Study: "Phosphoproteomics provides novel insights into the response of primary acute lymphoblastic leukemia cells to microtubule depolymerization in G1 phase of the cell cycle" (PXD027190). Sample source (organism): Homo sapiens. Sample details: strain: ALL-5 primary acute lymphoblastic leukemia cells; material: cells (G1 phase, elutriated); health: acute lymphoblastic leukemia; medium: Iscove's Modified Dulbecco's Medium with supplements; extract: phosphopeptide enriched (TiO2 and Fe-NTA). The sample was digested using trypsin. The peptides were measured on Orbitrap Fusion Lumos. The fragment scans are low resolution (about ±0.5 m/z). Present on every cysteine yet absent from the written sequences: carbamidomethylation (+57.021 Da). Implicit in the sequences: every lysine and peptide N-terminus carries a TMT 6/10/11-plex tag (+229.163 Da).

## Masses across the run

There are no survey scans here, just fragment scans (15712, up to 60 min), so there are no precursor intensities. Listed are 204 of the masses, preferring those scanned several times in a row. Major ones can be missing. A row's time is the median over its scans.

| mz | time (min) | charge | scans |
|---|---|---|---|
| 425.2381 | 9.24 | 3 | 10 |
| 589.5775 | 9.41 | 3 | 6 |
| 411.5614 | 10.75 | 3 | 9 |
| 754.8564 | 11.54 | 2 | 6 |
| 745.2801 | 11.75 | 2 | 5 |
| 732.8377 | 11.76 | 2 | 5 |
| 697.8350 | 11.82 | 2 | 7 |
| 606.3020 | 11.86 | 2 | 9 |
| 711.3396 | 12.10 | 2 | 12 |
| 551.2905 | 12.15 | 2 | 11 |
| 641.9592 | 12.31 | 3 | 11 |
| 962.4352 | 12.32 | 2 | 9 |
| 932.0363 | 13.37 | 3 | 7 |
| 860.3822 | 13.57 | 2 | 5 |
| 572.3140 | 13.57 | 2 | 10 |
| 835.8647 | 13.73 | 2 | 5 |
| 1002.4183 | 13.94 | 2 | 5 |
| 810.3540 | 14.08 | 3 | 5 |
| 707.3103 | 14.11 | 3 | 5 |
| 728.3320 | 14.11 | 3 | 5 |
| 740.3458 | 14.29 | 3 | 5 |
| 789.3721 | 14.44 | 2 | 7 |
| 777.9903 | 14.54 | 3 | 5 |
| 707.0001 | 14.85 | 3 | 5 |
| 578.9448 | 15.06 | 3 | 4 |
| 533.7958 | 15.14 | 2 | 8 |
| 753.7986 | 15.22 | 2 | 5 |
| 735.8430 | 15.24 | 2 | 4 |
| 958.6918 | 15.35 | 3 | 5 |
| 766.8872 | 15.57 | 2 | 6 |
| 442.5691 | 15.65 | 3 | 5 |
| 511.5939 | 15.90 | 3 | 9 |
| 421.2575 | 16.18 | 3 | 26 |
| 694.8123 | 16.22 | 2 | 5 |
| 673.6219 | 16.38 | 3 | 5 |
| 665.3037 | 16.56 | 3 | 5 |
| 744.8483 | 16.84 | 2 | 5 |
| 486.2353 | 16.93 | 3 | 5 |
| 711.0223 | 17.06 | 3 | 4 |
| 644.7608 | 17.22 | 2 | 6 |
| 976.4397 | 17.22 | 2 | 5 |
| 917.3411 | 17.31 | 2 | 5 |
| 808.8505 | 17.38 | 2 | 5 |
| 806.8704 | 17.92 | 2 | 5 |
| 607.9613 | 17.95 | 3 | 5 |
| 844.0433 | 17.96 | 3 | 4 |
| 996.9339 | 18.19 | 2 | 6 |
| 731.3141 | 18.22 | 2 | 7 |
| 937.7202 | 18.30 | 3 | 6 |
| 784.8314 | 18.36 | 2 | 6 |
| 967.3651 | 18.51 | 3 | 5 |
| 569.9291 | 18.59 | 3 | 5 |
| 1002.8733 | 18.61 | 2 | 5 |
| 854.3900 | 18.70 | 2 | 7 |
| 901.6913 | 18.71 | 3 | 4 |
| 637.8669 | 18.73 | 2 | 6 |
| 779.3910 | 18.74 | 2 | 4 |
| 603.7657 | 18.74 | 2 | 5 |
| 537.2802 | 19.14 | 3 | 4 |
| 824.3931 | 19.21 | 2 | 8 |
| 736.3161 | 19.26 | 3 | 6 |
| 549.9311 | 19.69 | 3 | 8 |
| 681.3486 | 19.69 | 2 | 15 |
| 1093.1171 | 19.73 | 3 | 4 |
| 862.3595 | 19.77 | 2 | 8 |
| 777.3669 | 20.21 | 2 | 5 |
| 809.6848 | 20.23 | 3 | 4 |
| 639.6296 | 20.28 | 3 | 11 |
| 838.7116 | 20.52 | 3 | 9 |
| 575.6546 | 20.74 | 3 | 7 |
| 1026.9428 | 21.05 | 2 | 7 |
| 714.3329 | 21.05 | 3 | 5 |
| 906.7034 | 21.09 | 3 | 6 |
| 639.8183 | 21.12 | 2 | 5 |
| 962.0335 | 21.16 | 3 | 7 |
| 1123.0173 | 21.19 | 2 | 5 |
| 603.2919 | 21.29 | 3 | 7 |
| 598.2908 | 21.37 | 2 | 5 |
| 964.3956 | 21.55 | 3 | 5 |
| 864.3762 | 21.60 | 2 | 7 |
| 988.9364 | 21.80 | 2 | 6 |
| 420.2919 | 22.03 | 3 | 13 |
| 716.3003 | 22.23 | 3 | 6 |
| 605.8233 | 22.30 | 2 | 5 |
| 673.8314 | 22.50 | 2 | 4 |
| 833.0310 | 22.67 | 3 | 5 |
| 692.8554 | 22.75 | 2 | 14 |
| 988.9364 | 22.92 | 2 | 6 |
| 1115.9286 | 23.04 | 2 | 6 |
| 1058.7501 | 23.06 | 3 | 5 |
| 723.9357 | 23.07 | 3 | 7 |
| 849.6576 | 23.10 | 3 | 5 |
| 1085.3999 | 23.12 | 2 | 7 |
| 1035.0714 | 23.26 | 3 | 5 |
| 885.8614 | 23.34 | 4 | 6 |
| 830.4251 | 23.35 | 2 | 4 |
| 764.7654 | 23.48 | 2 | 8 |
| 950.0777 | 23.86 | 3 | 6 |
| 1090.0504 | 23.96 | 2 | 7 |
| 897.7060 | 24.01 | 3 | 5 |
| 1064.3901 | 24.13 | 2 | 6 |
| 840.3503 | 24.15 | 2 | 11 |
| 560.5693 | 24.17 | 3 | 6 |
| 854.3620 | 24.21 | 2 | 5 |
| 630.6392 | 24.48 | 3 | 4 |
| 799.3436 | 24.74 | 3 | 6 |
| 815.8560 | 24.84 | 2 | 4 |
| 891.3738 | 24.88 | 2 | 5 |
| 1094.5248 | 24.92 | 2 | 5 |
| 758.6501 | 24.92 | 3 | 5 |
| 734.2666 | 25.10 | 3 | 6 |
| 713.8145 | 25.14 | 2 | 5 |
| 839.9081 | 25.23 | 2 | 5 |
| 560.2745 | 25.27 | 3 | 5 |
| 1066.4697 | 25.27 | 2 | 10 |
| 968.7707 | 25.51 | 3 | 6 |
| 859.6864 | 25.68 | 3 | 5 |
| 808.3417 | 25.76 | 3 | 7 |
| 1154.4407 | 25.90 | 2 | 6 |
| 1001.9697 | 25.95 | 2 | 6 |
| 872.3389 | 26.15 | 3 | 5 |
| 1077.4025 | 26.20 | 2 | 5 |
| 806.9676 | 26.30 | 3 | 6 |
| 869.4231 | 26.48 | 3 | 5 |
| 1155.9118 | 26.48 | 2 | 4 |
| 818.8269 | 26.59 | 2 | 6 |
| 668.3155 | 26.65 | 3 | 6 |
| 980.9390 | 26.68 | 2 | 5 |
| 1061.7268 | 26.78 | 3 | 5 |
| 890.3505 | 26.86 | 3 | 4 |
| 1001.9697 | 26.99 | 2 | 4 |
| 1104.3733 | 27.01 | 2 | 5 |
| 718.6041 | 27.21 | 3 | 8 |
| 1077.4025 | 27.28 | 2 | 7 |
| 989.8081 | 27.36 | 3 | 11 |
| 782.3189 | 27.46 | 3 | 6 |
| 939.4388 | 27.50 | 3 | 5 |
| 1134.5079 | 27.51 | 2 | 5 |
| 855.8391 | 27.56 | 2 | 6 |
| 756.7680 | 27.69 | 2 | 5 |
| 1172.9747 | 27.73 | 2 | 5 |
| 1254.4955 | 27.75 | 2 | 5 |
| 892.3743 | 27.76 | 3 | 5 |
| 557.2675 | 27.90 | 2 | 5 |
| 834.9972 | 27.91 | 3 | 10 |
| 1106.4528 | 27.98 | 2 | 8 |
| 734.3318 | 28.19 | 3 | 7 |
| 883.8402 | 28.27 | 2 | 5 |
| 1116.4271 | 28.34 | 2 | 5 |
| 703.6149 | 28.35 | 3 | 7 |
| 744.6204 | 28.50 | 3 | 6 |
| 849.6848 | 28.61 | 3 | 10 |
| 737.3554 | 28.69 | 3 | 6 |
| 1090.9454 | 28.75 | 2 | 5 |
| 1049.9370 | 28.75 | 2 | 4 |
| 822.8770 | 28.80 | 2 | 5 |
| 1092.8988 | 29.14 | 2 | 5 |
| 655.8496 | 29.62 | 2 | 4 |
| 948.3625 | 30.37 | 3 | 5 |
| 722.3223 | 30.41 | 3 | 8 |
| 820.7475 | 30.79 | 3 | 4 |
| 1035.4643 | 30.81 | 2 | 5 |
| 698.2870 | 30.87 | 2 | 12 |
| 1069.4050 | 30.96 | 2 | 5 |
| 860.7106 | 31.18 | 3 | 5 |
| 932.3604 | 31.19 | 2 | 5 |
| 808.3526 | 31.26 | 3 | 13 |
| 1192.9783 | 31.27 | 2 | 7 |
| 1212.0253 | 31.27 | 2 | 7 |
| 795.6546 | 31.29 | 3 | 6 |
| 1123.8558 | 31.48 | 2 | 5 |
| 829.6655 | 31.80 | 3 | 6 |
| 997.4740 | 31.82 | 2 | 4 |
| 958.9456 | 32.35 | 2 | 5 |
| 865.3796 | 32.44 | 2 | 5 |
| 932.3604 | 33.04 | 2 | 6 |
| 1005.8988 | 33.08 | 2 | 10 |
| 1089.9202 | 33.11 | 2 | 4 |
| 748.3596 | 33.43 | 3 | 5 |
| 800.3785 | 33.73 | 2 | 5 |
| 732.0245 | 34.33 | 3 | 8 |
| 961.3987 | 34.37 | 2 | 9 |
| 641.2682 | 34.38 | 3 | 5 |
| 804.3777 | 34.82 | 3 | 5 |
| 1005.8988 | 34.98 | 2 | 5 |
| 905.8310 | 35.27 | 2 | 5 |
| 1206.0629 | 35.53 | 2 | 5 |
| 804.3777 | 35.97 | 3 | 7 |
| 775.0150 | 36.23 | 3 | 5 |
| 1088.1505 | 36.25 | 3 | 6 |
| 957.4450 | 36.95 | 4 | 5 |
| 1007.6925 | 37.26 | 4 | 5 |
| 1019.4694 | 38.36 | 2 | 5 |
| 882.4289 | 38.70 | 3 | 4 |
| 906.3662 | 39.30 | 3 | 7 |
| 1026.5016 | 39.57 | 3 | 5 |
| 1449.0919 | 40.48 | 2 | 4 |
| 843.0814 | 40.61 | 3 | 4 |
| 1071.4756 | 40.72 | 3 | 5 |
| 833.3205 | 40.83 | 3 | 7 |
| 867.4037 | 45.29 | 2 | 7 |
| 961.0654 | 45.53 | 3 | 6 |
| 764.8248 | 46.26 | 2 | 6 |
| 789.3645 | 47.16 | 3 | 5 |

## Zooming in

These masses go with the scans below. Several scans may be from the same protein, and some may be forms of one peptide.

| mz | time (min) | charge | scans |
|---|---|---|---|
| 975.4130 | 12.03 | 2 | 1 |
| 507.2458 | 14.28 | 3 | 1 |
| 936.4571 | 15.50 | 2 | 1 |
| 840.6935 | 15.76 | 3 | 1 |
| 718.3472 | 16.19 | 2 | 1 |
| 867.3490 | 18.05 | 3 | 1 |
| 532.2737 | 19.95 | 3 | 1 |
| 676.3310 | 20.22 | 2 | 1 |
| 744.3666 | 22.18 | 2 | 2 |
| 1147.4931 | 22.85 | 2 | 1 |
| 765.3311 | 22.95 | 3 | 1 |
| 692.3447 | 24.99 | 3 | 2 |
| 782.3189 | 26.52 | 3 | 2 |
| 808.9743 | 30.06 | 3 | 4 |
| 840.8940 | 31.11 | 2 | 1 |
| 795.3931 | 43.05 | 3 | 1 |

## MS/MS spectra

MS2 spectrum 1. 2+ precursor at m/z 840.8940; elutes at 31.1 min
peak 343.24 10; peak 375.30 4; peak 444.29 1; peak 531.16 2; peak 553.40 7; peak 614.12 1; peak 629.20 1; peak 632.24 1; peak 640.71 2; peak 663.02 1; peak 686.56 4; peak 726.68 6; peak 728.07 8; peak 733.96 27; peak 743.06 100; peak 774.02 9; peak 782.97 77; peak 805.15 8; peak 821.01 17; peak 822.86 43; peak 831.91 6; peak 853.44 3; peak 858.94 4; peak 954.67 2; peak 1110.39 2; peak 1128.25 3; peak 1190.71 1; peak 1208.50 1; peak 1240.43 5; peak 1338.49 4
Candidate peptides:
1. LPISS(+79.97)GSTSS(+79.97)SRI (possible, 40%)
2. LPISS(+79.97)GSTS(+79.97)SSRI (unlikely, 15%)
3. LPISSGS(+79.97)TSS(+79.97)SRI (unlikely, 10%)
4. LPIS(+79.97)SGSTSS(+79.97)SRI (unlikely, 10%)
These differ only in where the modification sits.
Marked peaks under the best match:
343.24: b1
375.30: y3
444.29: y4-H3PO4
531.16: y5-H3PO4
553.40: b3
629.20: y5
632.24: y6-H3PO4
726.68: b12-H3PO4(2+)
831.91: parent-H2O(2+)
853.44: b7-H3PO4
954.67: b8-H3PO4
1110.39: y10-H2O
1128.25: y10
1208.50: b10-H3PO4
1240.43: y12-H3PO4
1338.49: y12

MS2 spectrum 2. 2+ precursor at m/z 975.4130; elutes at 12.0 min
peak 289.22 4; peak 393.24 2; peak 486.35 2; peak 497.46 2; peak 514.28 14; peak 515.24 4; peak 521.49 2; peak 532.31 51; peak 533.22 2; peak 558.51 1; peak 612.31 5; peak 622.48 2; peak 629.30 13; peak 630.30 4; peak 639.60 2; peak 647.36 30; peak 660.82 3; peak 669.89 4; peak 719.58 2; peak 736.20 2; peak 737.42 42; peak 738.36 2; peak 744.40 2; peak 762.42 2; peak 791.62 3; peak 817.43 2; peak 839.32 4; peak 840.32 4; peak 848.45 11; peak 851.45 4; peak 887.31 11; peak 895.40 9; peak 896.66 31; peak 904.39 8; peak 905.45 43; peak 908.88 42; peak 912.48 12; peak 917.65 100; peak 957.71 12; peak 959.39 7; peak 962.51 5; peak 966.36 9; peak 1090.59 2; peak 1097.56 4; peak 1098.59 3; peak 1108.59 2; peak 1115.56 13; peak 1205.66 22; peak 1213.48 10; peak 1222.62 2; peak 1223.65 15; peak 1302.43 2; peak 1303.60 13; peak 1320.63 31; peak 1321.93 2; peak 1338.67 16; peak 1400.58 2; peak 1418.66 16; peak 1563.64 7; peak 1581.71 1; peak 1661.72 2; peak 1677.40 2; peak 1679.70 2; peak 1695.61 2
Candidate peptides:
1. YGATDRS(+79.97)QDDGGENR (confident, 99%)
Marked peaks:
289.22: y2
393.24: b1
514.28: y5-H2O
521.49: b3
532.31: y5
533.22: y5 13C
629.30: y6-H2O
647.36: y6
660.82: b10-H3PO4(2+)
719.58: b5-H2O
737.42: b5
738.36: b5 13C
839.32: b14-H3PO4(2+)
959.39: y9-H3PO4
962.51: b7-H3PO4
966.36: parent-H2O(2+)
1090.59: b8-H3PO4
1115.56: y10-H3PO4
1205.66: b9-H3PO4
1213.48: y10
1303.60: b9
1320.63: b10-H3PO4
1400.58: b10-H2O
1418.66: b10
1563.64: b13-H3PO4
1661.72: b13

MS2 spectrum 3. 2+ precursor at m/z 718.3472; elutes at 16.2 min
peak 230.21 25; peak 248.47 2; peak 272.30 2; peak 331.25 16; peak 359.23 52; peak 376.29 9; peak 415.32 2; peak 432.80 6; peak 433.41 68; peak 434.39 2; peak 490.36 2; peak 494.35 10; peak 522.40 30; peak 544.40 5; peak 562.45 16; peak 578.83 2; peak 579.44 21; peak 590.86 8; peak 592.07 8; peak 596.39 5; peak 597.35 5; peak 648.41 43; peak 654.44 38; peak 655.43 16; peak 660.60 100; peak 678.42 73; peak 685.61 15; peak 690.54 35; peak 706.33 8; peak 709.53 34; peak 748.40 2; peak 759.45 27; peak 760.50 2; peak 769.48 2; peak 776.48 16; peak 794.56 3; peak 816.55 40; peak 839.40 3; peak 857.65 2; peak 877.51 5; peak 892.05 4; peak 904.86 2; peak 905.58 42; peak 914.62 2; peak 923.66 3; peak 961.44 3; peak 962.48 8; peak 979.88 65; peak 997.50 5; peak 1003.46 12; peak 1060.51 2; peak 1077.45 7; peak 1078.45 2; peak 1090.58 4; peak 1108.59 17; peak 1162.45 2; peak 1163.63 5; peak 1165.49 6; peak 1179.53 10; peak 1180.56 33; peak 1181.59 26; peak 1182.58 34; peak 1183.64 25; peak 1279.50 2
Candidate peptides:
1. EYGS(+79.97)QEGK (confident, 99%)
Marked peaks:
331.25: a1
359.23: b1
376.29: y1
433.41: y2
434.39: y2 13C
494.35: a2
522.40: b2
544.40: y3-H2O
562.45: y3
579.44: b3
648.41: b4-H3PO4
690.54: y4
709.53: parent-H2O(2+)
759.45: y5-H3PO4
760.50: y5-H3PO4 13C
776.48: b5-H3PO4
816.55: y6-H3PO4
839.40: y5-H2O
905.58: b6-H3PO4
914.62: y6
962.48: b7-H3PO4
1003.46: b6
1060.51: b7
1077.45: y7
1078.45: y7 13C

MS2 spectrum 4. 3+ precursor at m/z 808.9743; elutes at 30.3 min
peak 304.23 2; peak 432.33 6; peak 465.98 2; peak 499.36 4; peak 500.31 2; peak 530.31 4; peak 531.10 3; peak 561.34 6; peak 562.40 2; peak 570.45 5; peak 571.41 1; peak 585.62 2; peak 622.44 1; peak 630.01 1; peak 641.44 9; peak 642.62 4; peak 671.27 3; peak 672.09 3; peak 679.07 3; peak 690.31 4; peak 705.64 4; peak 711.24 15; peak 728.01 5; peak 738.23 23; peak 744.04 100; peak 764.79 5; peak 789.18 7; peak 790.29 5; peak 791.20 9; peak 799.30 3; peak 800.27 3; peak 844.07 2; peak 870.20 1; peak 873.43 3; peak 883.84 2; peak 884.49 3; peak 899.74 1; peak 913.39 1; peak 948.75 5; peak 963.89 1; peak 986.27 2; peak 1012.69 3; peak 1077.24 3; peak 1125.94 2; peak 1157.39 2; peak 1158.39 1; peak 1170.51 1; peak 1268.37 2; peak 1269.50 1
Candidate peptides:
1. GLVAAYS(+79.97)GES(+79.97)DS(+79.97)EEEQER (probable, 90%)
2. GLVAAY(+79.97)SGES(+79.97)DS(+79.97)EEEQER (unlikely, 5%)
These differ only in where the modification sits.
Marked peaks under the best match:
304.23: y2
432.33: y3
499.36: b3
500.31: b3 13C
530.31: b9-H3PO4(2+)
561.34: y4
562.40: y4 13C
570.45: b4
571.41: b4 13C
641.44: b5
642.62: b5 13C
671.27: b11-H3PO4(2+)
690.31: y5
711.24: b11-H2O(2+)
728.01: y11(2+)
844.07: y13-H3PO4(2+)
1012.69: b16-H3PO4(2+)
1077.24: b17-H3PO4(2+)
1125.94: b17(2+)
1170.51: y9-H3PO4
1268.37: y9
1269.50: y9 13C

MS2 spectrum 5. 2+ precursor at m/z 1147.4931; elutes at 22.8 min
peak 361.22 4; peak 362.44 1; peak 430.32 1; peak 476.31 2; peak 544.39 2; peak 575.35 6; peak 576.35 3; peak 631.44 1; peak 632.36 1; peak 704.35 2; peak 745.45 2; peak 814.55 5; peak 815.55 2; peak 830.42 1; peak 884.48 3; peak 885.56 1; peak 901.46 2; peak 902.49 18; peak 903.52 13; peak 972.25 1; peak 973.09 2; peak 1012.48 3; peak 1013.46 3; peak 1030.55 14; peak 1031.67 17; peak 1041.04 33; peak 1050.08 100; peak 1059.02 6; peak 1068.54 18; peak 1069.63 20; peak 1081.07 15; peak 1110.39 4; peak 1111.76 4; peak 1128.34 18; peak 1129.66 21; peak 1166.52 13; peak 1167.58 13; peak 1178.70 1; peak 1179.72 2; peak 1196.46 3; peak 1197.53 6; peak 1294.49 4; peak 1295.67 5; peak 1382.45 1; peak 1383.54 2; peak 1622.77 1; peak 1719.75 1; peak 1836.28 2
Candidate peptides:
1. TVNSGGS(+79.97)SEPS(+79.97)PTEVDVSR (likely, 80%)
2. TVNSGGSS(+79.97)EPS(+79.97)PTEVDVSR (unlikely, 15%)
These differ only in where the modification sits.
Marked peaks under the best match:
361.22: y3
430.32: b2
476.31: y4
544.39: b3
575.35: y5
576.35: y5 13C
704.35: y6
745.45: b6
814.55: b7-H3PO4
815.55: b7-H3PO4 13C
901.46: b8-H3PO4
902.49: y8
903.52: y8 13C
1030.55: b9-H3PO4
1068.54: y10-H3PO4
1069.63: y9
1110.39: b9-H2O
1128.34: b9
1166.52: y10
1294.49: b11-H3PO4
1295.67: y11
1719.75: b14

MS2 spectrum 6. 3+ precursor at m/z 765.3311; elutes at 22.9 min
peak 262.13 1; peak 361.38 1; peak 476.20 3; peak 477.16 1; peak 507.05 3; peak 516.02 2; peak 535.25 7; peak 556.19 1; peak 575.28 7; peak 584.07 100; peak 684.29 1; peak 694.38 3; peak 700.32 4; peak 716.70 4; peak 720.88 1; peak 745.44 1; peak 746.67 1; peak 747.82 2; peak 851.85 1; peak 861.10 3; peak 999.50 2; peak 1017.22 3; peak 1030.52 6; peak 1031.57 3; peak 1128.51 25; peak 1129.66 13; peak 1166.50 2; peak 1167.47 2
Candidate peptides:
1. TVNSGGS(+79.97)SEPS(+79.97)PTEVDVSR (possible, 45%)
2. TVNS(+79.97)GGSSEPS(+79.97)PTEVDVSR (unlikely, 15%)
3. TVNSGGSS(+79.97)EPS(+79.97)PTEVDVSR (unlikely, 10%)
4. T(+79.97)VNSGGSSEPS(+79.97)PTEVDVSR (unlikely, 5%)
These differ only in where the modification sits.
Marked peaks under the best match:
262.13: y2
476.20: y4
477.16: y4 13C
516.02: b9-H3PO4(2+)
575.28: y5
584.07: y10(2+)
745.44: b6
861.10: b15-H3PO4(2+)
999.50: b8
1017.22: b17(2+)
1030.52: b9-H3PO4
1031.57: b9-H3PO4 13C
1128.51: b9
1129.66: b9 13C
1166.50: y10
1167.47: y10 13C

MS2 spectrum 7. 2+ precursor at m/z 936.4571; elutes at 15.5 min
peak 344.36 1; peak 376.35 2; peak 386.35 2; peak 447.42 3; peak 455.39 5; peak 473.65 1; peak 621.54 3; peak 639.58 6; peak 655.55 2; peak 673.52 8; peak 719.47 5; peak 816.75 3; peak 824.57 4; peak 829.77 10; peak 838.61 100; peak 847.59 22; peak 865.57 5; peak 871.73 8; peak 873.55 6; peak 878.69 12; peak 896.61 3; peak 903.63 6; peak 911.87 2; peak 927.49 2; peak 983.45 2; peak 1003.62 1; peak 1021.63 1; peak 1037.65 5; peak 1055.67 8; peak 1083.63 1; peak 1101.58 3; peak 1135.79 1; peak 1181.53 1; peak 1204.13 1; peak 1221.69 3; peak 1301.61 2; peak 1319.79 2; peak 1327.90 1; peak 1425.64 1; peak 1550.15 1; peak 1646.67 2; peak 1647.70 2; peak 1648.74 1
Candidate peptides:
1. RS(+79.97)PSPS(+79.97)PTPEAK (possible, 45%)
2. RS(+79.97)PS(+79.97)PSPTPEAK (possible, 40%)
3. RSPS(+79.97)PS(+79.97)PTPEAK (unlikely, 10%)
These differ only in where the modification sits.
Marked peaks under the best match:
376.35: y1
386.35: b1
447.42: y2
455.39: b2-H3PO4
639.58: b4-H3PO4
655.55: y4-H2O
673.52: y4
719.47: b4-H2O
871.73: y6
903.63: b6-H3PO4
927.49: parent-H2O(2+)
983.45: b6-H2O
1037.65: y8-H3PO4
1101.58: b8-H3PO4
1221.69: y10-H3PO4
1319.79: y10
1425.64: b10

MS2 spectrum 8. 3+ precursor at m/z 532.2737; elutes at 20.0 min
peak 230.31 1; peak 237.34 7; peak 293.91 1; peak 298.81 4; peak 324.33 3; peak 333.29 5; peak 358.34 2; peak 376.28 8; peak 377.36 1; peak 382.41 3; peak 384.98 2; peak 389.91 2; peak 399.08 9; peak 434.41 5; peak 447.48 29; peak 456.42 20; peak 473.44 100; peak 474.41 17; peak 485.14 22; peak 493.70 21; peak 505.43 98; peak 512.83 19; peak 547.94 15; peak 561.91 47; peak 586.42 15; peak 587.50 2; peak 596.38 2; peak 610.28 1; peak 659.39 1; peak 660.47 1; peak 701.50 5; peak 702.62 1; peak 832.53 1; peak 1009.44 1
Candidate peptides:
1. QHTS(+79.97)MDLPK (probable, 95%)
Marked peaks:
237.34: y2(2+)
298.81: b3(2+)
333.29: b4-H3PO4(2+)
376.28: y1
377.36: y1 13C
382.41: b4(2+)
399.08: b5-H3PO4(2+)
447.48: b5(2+)
456.42: b6-H3PO4(2+) or y2-NH3
473.44: y2
474.41: y2 13C
505.43: b6(2+)
512.83: b7-H3PO4(2+)
561.91: b7(2+)
586.42: y3
587.50: y3 13C
596.38: b3
701.50: y4
702.62: y4 13C
832.53: y5
1009.44: b6

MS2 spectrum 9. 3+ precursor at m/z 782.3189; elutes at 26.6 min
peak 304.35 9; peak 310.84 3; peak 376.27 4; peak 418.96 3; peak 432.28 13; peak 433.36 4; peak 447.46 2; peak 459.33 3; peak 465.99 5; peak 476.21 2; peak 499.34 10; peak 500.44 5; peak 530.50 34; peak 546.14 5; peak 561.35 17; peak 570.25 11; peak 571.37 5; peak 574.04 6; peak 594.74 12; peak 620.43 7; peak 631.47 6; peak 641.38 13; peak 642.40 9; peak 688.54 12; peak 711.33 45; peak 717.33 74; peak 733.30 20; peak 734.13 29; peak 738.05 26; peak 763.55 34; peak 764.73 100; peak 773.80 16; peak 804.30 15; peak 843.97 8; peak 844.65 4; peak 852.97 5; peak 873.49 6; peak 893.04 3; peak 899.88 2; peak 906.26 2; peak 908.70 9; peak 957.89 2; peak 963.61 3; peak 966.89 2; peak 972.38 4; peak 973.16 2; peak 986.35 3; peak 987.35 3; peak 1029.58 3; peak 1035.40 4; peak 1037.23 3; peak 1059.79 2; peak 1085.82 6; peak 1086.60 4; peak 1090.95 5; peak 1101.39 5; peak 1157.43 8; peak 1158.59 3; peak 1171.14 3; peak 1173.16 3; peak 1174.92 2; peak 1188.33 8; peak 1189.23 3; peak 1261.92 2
Compared with scan 4, this peptide measures about 79.97 Da lighter. The peaks in common include scan 4's b3, b4, b5, y2, y3 and y4. Moved by the same mass: that scan's y9 to 1188.33.
Candidate peptides:
1. GLVAAYS(+79.97)GESDS(+79.97)EEEQER (confident, 98%)
Marked peaks:
304.35: y2
432.28: y3
433.36: y3 13C
499.34: b3
530.50: b9-H3PO4(2+)
561.35: y4
570.25: b4
571.37: b4 13C
574.04: b10-H3PO4(2+)
594.74: y9(2+)
631.47: b11-H3PO4(2+)
641.38: b5
763.55: b12(2+)
804.30: b6
852.97: y13(2+)
873.49: b7-H3PO4
893.04: b14(2+)
908.70: b15-H3PO4(2+)
972.38: b16-H3PO4(2+)
986.35: y7
1101.39: y8
1157.43: b9
1158.59: b9 13C
1188.33: y9
1189.23: y9 13C

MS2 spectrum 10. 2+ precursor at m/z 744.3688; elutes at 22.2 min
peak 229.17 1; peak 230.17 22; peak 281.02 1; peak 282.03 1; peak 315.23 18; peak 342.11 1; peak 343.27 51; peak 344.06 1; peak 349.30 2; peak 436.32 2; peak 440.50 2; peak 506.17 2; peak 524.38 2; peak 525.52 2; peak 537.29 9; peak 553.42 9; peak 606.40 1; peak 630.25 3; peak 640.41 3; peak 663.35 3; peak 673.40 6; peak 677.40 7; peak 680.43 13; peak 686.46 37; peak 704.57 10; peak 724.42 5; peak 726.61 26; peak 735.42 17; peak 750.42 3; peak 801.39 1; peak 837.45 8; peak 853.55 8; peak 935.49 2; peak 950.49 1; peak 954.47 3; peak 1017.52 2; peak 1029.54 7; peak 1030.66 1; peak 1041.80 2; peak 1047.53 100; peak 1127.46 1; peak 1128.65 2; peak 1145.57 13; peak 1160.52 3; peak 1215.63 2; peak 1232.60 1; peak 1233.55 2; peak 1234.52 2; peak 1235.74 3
Candidate peptides:
1. LPISSGS(+79.97)TSSSR (likely, 80%)
2. LPISS(+79.97)GSTSSSR (unlikely, 15%)
These differ only in where the modification sits.
Marked peaks under the best match:
315.23: a1
343.27: b1
436.32: y4
537.29: y5
553.42: b3
606.40: y6-H3PO4
640.41: b4
663.35: y7-H3PO4
735.42: parent-H2O(2+)
750.42: y8-H3PO4
837.45: y9-H3PO4
853.55: b7-H3PO4
935.49: y9
950.49: y10-H3PO4
954.47: b8-H3PO4
1047.53: y11-H3PO4
1127.46: y11-H2O
1128.65: b10-H3PO4
1145.57: y11
1215.63: b11-H3PO4

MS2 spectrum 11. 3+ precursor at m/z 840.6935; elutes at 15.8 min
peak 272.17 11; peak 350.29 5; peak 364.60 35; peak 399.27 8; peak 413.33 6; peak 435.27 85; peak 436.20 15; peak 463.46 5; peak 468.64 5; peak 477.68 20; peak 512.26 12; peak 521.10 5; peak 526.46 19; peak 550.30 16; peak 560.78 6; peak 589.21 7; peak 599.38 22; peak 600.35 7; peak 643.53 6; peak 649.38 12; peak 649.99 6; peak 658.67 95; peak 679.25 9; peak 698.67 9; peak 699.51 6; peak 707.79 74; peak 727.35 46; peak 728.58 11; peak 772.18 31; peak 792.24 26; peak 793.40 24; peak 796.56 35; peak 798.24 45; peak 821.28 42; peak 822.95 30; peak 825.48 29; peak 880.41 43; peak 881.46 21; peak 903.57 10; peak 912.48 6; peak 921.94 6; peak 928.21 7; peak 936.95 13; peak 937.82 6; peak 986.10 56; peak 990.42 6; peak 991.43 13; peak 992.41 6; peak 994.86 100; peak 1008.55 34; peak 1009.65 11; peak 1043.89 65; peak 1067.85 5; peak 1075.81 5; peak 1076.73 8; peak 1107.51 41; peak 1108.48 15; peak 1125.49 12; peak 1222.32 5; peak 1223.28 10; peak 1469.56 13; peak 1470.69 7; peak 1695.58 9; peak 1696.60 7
Candidate peptides:
1. RGS(+79.97)SQPESCDVQSNEDYPR (possible, 50%)
2. RGSS(+79.97)QPESCDVQSNEDYPR (possible, 50%)
These differ only in where the modification sits.
Marked peaks under the best match:
272.17: y2
364.60: b5-H3PO4(2+)
435.27: y3
436.20: y3 13C
477.68: b7-H3PO4(2+)
512.26: b3-H3PO4
521.10: b8-H3PO4(2+)
526.46: b7(2+)
550.30: y4
599.38: b4-H3PO4
600.35: b4-H3PO4 13C
649.99: b9(2+)
658.67: b10-H3PO4(2+)
679.25: y5
727.35: b5-H3PO4
772.18: b12-H3PO4(2+)
793.40: y6
821.28: b12(2+)
825.48: b5
880.41: y7
881.46: y7 13C
903.57: y15-H2O(2+)
936.95: b15-H3PO4(2+)
986.10: b15(2+)
991.43: y8-NH3
992.41: y8-NH3 13C
994.86: b16-H3PO4(2+)
1008.55: y8
1009.65: y8 13C
1043.89: b16(2+)
1067.85: y18(2+)
1075.81: b17-H3PO4(2+)
1107.51: y9
1108.48: y9 13C
1469.56: y12
1470.69: y12 13C
1695.58: y14
1696.60: y14 13C

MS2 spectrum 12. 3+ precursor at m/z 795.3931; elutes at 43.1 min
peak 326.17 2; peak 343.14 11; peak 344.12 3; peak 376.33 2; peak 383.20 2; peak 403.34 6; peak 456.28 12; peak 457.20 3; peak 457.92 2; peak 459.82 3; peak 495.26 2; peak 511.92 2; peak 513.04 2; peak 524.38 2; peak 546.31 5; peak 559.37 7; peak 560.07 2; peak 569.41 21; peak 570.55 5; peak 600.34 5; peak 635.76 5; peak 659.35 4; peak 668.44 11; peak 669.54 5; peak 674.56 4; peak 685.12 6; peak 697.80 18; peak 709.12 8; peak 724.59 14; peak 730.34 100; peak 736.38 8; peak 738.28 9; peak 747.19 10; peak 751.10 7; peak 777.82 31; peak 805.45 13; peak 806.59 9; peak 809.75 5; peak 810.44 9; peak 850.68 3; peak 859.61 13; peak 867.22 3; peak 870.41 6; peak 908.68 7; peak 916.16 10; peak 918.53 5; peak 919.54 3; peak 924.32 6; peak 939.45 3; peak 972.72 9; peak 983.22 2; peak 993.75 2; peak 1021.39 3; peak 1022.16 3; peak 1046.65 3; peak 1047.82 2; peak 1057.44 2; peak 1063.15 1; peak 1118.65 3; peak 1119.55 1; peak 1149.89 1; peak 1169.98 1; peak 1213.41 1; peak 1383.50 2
Candidate peptides:
1. SCS(+79.97)LLS(+79.97)TEAGALHVLLPAR (likely, 65%)
2. S(+79.97)CSLLS(+79.97)TEAGALHVLLPAR (unlikely, 30%)
These differ only in where the modification sits.
Marked peaks under the best match:
326.17: y3-NH3
343.14: y3
403.34: y7(2+)
456.28: y4
457.20: y4 13C
459.82: y8(2+)
546.31: b3-H3PO4
559.37: y11(2+)
569.41: y5
570.55: y5 13C
659.35: b4-H3PO4
668.44: y6
669.54: y6 13C
674.56: y13(2+)
709.12: y14-H3PO4(2+)
805.45: y7
806.59: y7 13C
809.75: b13-H3PO4(2+)
859.61: b14-H3PO4(2+)
870.41: b5
908.68: b14(2+)
916.16: b15-H3PO4(2+)
918.53: y8
919.54: y8 13C
939.45: b6-H3PO4
972.72: b16-H3PO4(2+)
1046.65: y10

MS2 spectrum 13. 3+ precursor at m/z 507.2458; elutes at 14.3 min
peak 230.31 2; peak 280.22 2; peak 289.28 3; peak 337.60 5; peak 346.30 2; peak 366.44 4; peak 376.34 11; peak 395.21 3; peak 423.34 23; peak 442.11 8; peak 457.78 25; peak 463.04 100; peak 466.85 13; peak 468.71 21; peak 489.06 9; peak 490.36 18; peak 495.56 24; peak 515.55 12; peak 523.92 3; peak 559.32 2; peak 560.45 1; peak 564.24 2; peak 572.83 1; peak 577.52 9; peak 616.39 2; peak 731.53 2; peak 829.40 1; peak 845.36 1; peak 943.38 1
Candidate peptides:
1. AVS(+79.97)M(+15.99)DNSNK (confident, 99%)
Marked peaks:
289.28: y3(2+)
346.30: y4(2+)
366.44: b5-H3PO4(2+)
376.34: y1
423.34: b6-H3PO4(2+)
463.04: b6-H2O(2+)
466.85: b7-H3PO4(2+)
468.71: y6-H2O(2+) or y6-NH3(2+)
490.36: y2
515.55: b7(2+)
523.92: b8-H3PO4(2+)
577.52: y3
616.39: b4-H3PO4
731.53: b5-H3PO4
829.40: b5
845.36: b6-H3PO4
943.38: b6

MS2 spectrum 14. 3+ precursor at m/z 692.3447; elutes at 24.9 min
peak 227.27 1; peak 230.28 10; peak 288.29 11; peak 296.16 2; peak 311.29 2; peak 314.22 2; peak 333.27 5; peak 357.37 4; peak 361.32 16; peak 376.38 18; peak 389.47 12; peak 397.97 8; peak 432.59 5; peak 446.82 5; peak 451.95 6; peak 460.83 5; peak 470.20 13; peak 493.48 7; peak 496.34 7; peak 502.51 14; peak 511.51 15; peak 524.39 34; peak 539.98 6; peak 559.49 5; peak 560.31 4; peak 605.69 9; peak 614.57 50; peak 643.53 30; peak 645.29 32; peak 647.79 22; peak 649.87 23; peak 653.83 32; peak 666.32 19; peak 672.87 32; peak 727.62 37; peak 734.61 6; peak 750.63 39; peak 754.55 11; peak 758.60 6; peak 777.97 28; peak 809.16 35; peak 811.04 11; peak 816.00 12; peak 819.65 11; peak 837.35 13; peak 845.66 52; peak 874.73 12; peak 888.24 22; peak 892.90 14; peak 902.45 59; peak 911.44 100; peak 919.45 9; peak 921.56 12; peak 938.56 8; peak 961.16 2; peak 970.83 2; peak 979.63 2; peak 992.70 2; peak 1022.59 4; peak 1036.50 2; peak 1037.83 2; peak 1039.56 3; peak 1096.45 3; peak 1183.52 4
Candidate peptides:
1. MYPESTTGSPARLS(+79.97)LR (confident, 99%)
Marked peaks:
288.29: y2
333.27: a1
357.37: y3-H3PO4
361.32: b1
397.97: y7-H3PO4(2+)
446.82: y7(2+)
496.34: a2
524.39: b2
614.57: y12-H3PO4(2+)
727.62: y14-H3PO4(2+) or y13(2+)
750.63: b4
754.55: b12(2+)
809.16: y15-H3PO4(2+)
811.04: b13(2+)
837.35: b5
845.66: b14-H3PO4(2+)
902.45: b15-H3PO4(2+)
979.63: y8
1036.50: y9
1039.56: b7
1096.45: b8
1183.52: b9

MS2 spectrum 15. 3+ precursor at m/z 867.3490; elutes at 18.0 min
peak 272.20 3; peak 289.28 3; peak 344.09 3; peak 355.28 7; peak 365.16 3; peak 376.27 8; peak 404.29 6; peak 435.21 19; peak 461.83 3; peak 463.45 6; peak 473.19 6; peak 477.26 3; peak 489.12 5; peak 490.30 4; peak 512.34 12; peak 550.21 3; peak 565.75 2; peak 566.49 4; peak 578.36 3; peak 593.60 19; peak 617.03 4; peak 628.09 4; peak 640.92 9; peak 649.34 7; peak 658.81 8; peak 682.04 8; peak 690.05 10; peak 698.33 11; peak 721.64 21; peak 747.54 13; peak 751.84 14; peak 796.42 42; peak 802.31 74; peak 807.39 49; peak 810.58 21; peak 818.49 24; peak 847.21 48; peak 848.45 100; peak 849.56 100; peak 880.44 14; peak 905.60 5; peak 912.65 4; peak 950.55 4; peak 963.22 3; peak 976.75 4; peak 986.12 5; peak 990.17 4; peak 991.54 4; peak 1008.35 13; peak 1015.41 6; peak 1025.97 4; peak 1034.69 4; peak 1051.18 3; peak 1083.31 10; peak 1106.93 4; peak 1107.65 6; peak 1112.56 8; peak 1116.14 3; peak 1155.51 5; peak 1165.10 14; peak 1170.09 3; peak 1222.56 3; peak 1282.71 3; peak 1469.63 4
Candidate peptides:
1. RGS(+79.97)S(+79.97)QPESCDVQSNEDYPR (probable, 90%)
2. RGS(+79.97)SQPES(+79.97)CDVQSNEDYPR (unlikely, 5%)
These differ only in where the modification sits.
Marked peaks under the best match:
272.20: y2
404.29: b5-H3PO4(2+)
435.21: y3
512.34: b3-H3PO4
550.21: y4
640.92: b9-H3PO4(2+)
690.05: b9(2+)
698.33: b10-H3PO4(2+)
747.54: b10(2+)
796.42: b11(2+)
807.39: b5-H3PO4
848.45: y14(2+)
880.44: y7
976.75: b15-H3PO4(2+)
1008.35: y8
1025.97: b15(2+)
1034.69: b16-H3PO4(2+)
1083.31: b16(2+)
1116.14: b17-H3PO4(2+)
1165.10: b17(2+)
1222.56: y10
1469.63: y12

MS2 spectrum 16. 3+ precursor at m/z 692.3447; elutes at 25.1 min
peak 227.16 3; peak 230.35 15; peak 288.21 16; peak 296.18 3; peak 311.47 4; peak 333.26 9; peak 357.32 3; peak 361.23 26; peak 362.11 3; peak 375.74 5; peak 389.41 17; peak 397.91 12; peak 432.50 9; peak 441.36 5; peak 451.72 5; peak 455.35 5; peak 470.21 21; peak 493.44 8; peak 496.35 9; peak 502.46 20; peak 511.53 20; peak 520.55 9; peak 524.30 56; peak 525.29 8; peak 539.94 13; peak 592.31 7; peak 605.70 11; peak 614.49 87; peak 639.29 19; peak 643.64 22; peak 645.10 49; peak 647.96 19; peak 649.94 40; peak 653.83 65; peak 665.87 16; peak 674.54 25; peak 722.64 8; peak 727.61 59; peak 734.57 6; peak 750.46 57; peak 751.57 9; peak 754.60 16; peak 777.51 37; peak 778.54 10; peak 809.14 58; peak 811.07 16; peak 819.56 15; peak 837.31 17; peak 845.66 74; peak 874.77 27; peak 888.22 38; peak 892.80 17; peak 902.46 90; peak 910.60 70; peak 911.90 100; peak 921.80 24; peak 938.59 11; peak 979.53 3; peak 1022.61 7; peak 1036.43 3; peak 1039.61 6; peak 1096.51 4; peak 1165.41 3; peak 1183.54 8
Same precursor as scan 14 and at about the same time. Shared peaks include scan 14's b5, b8, b9, b12(2+), b13(2+), y2, y8 and y9.
Candidate peptides:
1. MYPESTTGSPARLS(+79.97)LR (confident, 99%)
Marked peaks:
288.21: y2
333.26: a1
357.32: y3-H3PO4
361.23: b1
362.11: b1 13C
397.91: y7-H3PO4(2+)
441.36: y8-H3PO4(2+)
455.35: y3
496.35: a2
520.55: y10-H3PO4(2+) or b7(2+)
524.30: b2
525.29: b2 13C
539.94: b8-H2O(2+) or y15-H3PO4(3+)
592.31: b9(2+)
614.49: y12-H3PO4(2+)
727.61: y14-H3PO4(2+) or y13(2+)
750.46: b4
751.57: b4 13C
754.60: b12(2+)
809.14: y15-H3PO4(2+)
811.07: b13(2+)
819.56: b5-H2O
837.31: b5
845.66: b14-H3PO4(2+)
902.46: b15-H3PO4(2+)
938.59: b6 or y9-H3PO4
979.53: y8
1036.43: y9
1096.51: b8
1183.54: b9

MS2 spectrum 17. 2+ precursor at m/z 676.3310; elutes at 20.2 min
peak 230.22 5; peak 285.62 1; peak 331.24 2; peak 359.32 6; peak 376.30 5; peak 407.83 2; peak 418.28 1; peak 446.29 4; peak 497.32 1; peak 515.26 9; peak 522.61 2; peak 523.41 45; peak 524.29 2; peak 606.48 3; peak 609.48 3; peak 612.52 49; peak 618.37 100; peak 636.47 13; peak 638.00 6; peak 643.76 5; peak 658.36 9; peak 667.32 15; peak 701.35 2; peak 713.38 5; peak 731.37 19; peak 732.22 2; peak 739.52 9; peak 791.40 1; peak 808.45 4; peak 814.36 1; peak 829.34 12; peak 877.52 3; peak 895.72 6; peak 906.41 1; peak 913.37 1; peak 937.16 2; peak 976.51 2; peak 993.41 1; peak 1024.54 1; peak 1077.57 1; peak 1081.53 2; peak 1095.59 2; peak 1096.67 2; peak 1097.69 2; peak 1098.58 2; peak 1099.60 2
Candidate peptides:
1. ESS(+79.97)TDFK (probable, 95%)
Marked peaks:
331.24: a1
376.30: y1
418.28: a2
446.29: b2
515.26: b3-H3PO4
523.41: y2
524.29: y2 13C
667.32: parent-H2O(2+)
731.37: b5-H3PO4
732.22: b5-H3PO4 13C
739.52: y4
808.45: y5-H3PO4
829.34: b5

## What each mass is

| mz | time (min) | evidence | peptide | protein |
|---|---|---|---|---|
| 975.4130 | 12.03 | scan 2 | YGATDRS(+79.97)QDDGGENR | RBM10 |
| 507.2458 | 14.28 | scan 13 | AVS(+79.97)M(+15.99)DNSNK | FOXO3 |
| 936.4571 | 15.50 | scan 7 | RS(+79.97)PSPS(+79.97)PTPEAK (site uncertain) | SMARCC2 |
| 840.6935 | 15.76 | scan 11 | RGS(+79.97)SQPESCDVQSNEDYPR (site uncertain) | FBXO38 |
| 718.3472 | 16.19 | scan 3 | EYGS(+79.97)QEGK | RBM10 |
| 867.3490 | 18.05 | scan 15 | RGS(+79.97)S(+79.97)QPESCDVQSNEDYPR (site uncertain) | FBXO38 |
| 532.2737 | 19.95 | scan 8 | QHTS(+79.97)MDLPK | RBM10 |
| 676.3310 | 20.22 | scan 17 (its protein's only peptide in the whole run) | ESS(+79.97)TDFK | SLC26A2 (rests on one peptide) |
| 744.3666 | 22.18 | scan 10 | LPISSGS(+79.97)TSSSR (site uncertain) | ADGRG1 |
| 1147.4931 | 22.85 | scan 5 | TVNSGGS(+79.97)SEPS(+79.97)PTEVDVSR (site uncertain) | FBXO38 |
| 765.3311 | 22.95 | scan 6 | TVNSGGS(+79.97)SEPS(+79.97)PTEVDVSR (only a guess) | FBXO38, if the peptide is right |
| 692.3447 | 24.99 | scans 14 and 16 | MYPESTTGSPARLS(+79.97)LR | KCNAB2 |
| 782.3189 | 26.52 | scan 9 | GLVAAYS(+79.97)GESDS(+79.97)EEEQER | RBM10 |
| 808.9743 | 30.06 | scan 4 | GLVAAYS(+79.97)GES(+79.97)DS(+79.97)EEEQER (site uncertain) | RBM10 |
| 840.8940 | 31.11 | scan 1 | LPISS(+79.97)GSTSS(+79.97)SRI (only a guess) | ADGRG1, if the peptide is right |
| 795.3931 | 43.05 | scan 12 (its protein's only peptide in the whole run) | SCS(+79.97)LLS(+79.97)TEAGALHVLLPAR (site uncertain) | JAK3 (rests on one peptide) |

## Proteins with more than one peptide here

- Scans 2, 3, 4, 8 and 9: 4 peptides of RNA-binding protein 10 (RBM10, P98175). These scans cover residues 16-30, 47-54, 707-715 and 727-744 of its 930 residues.
- Scans 5, 11 and 15: 2 peptides of F-box only protein 38 (FBXO38, Q6PIJ6). These scans cover residues 730-748 and 847-865 of its 1188 residues. Scan 6 may belong here too.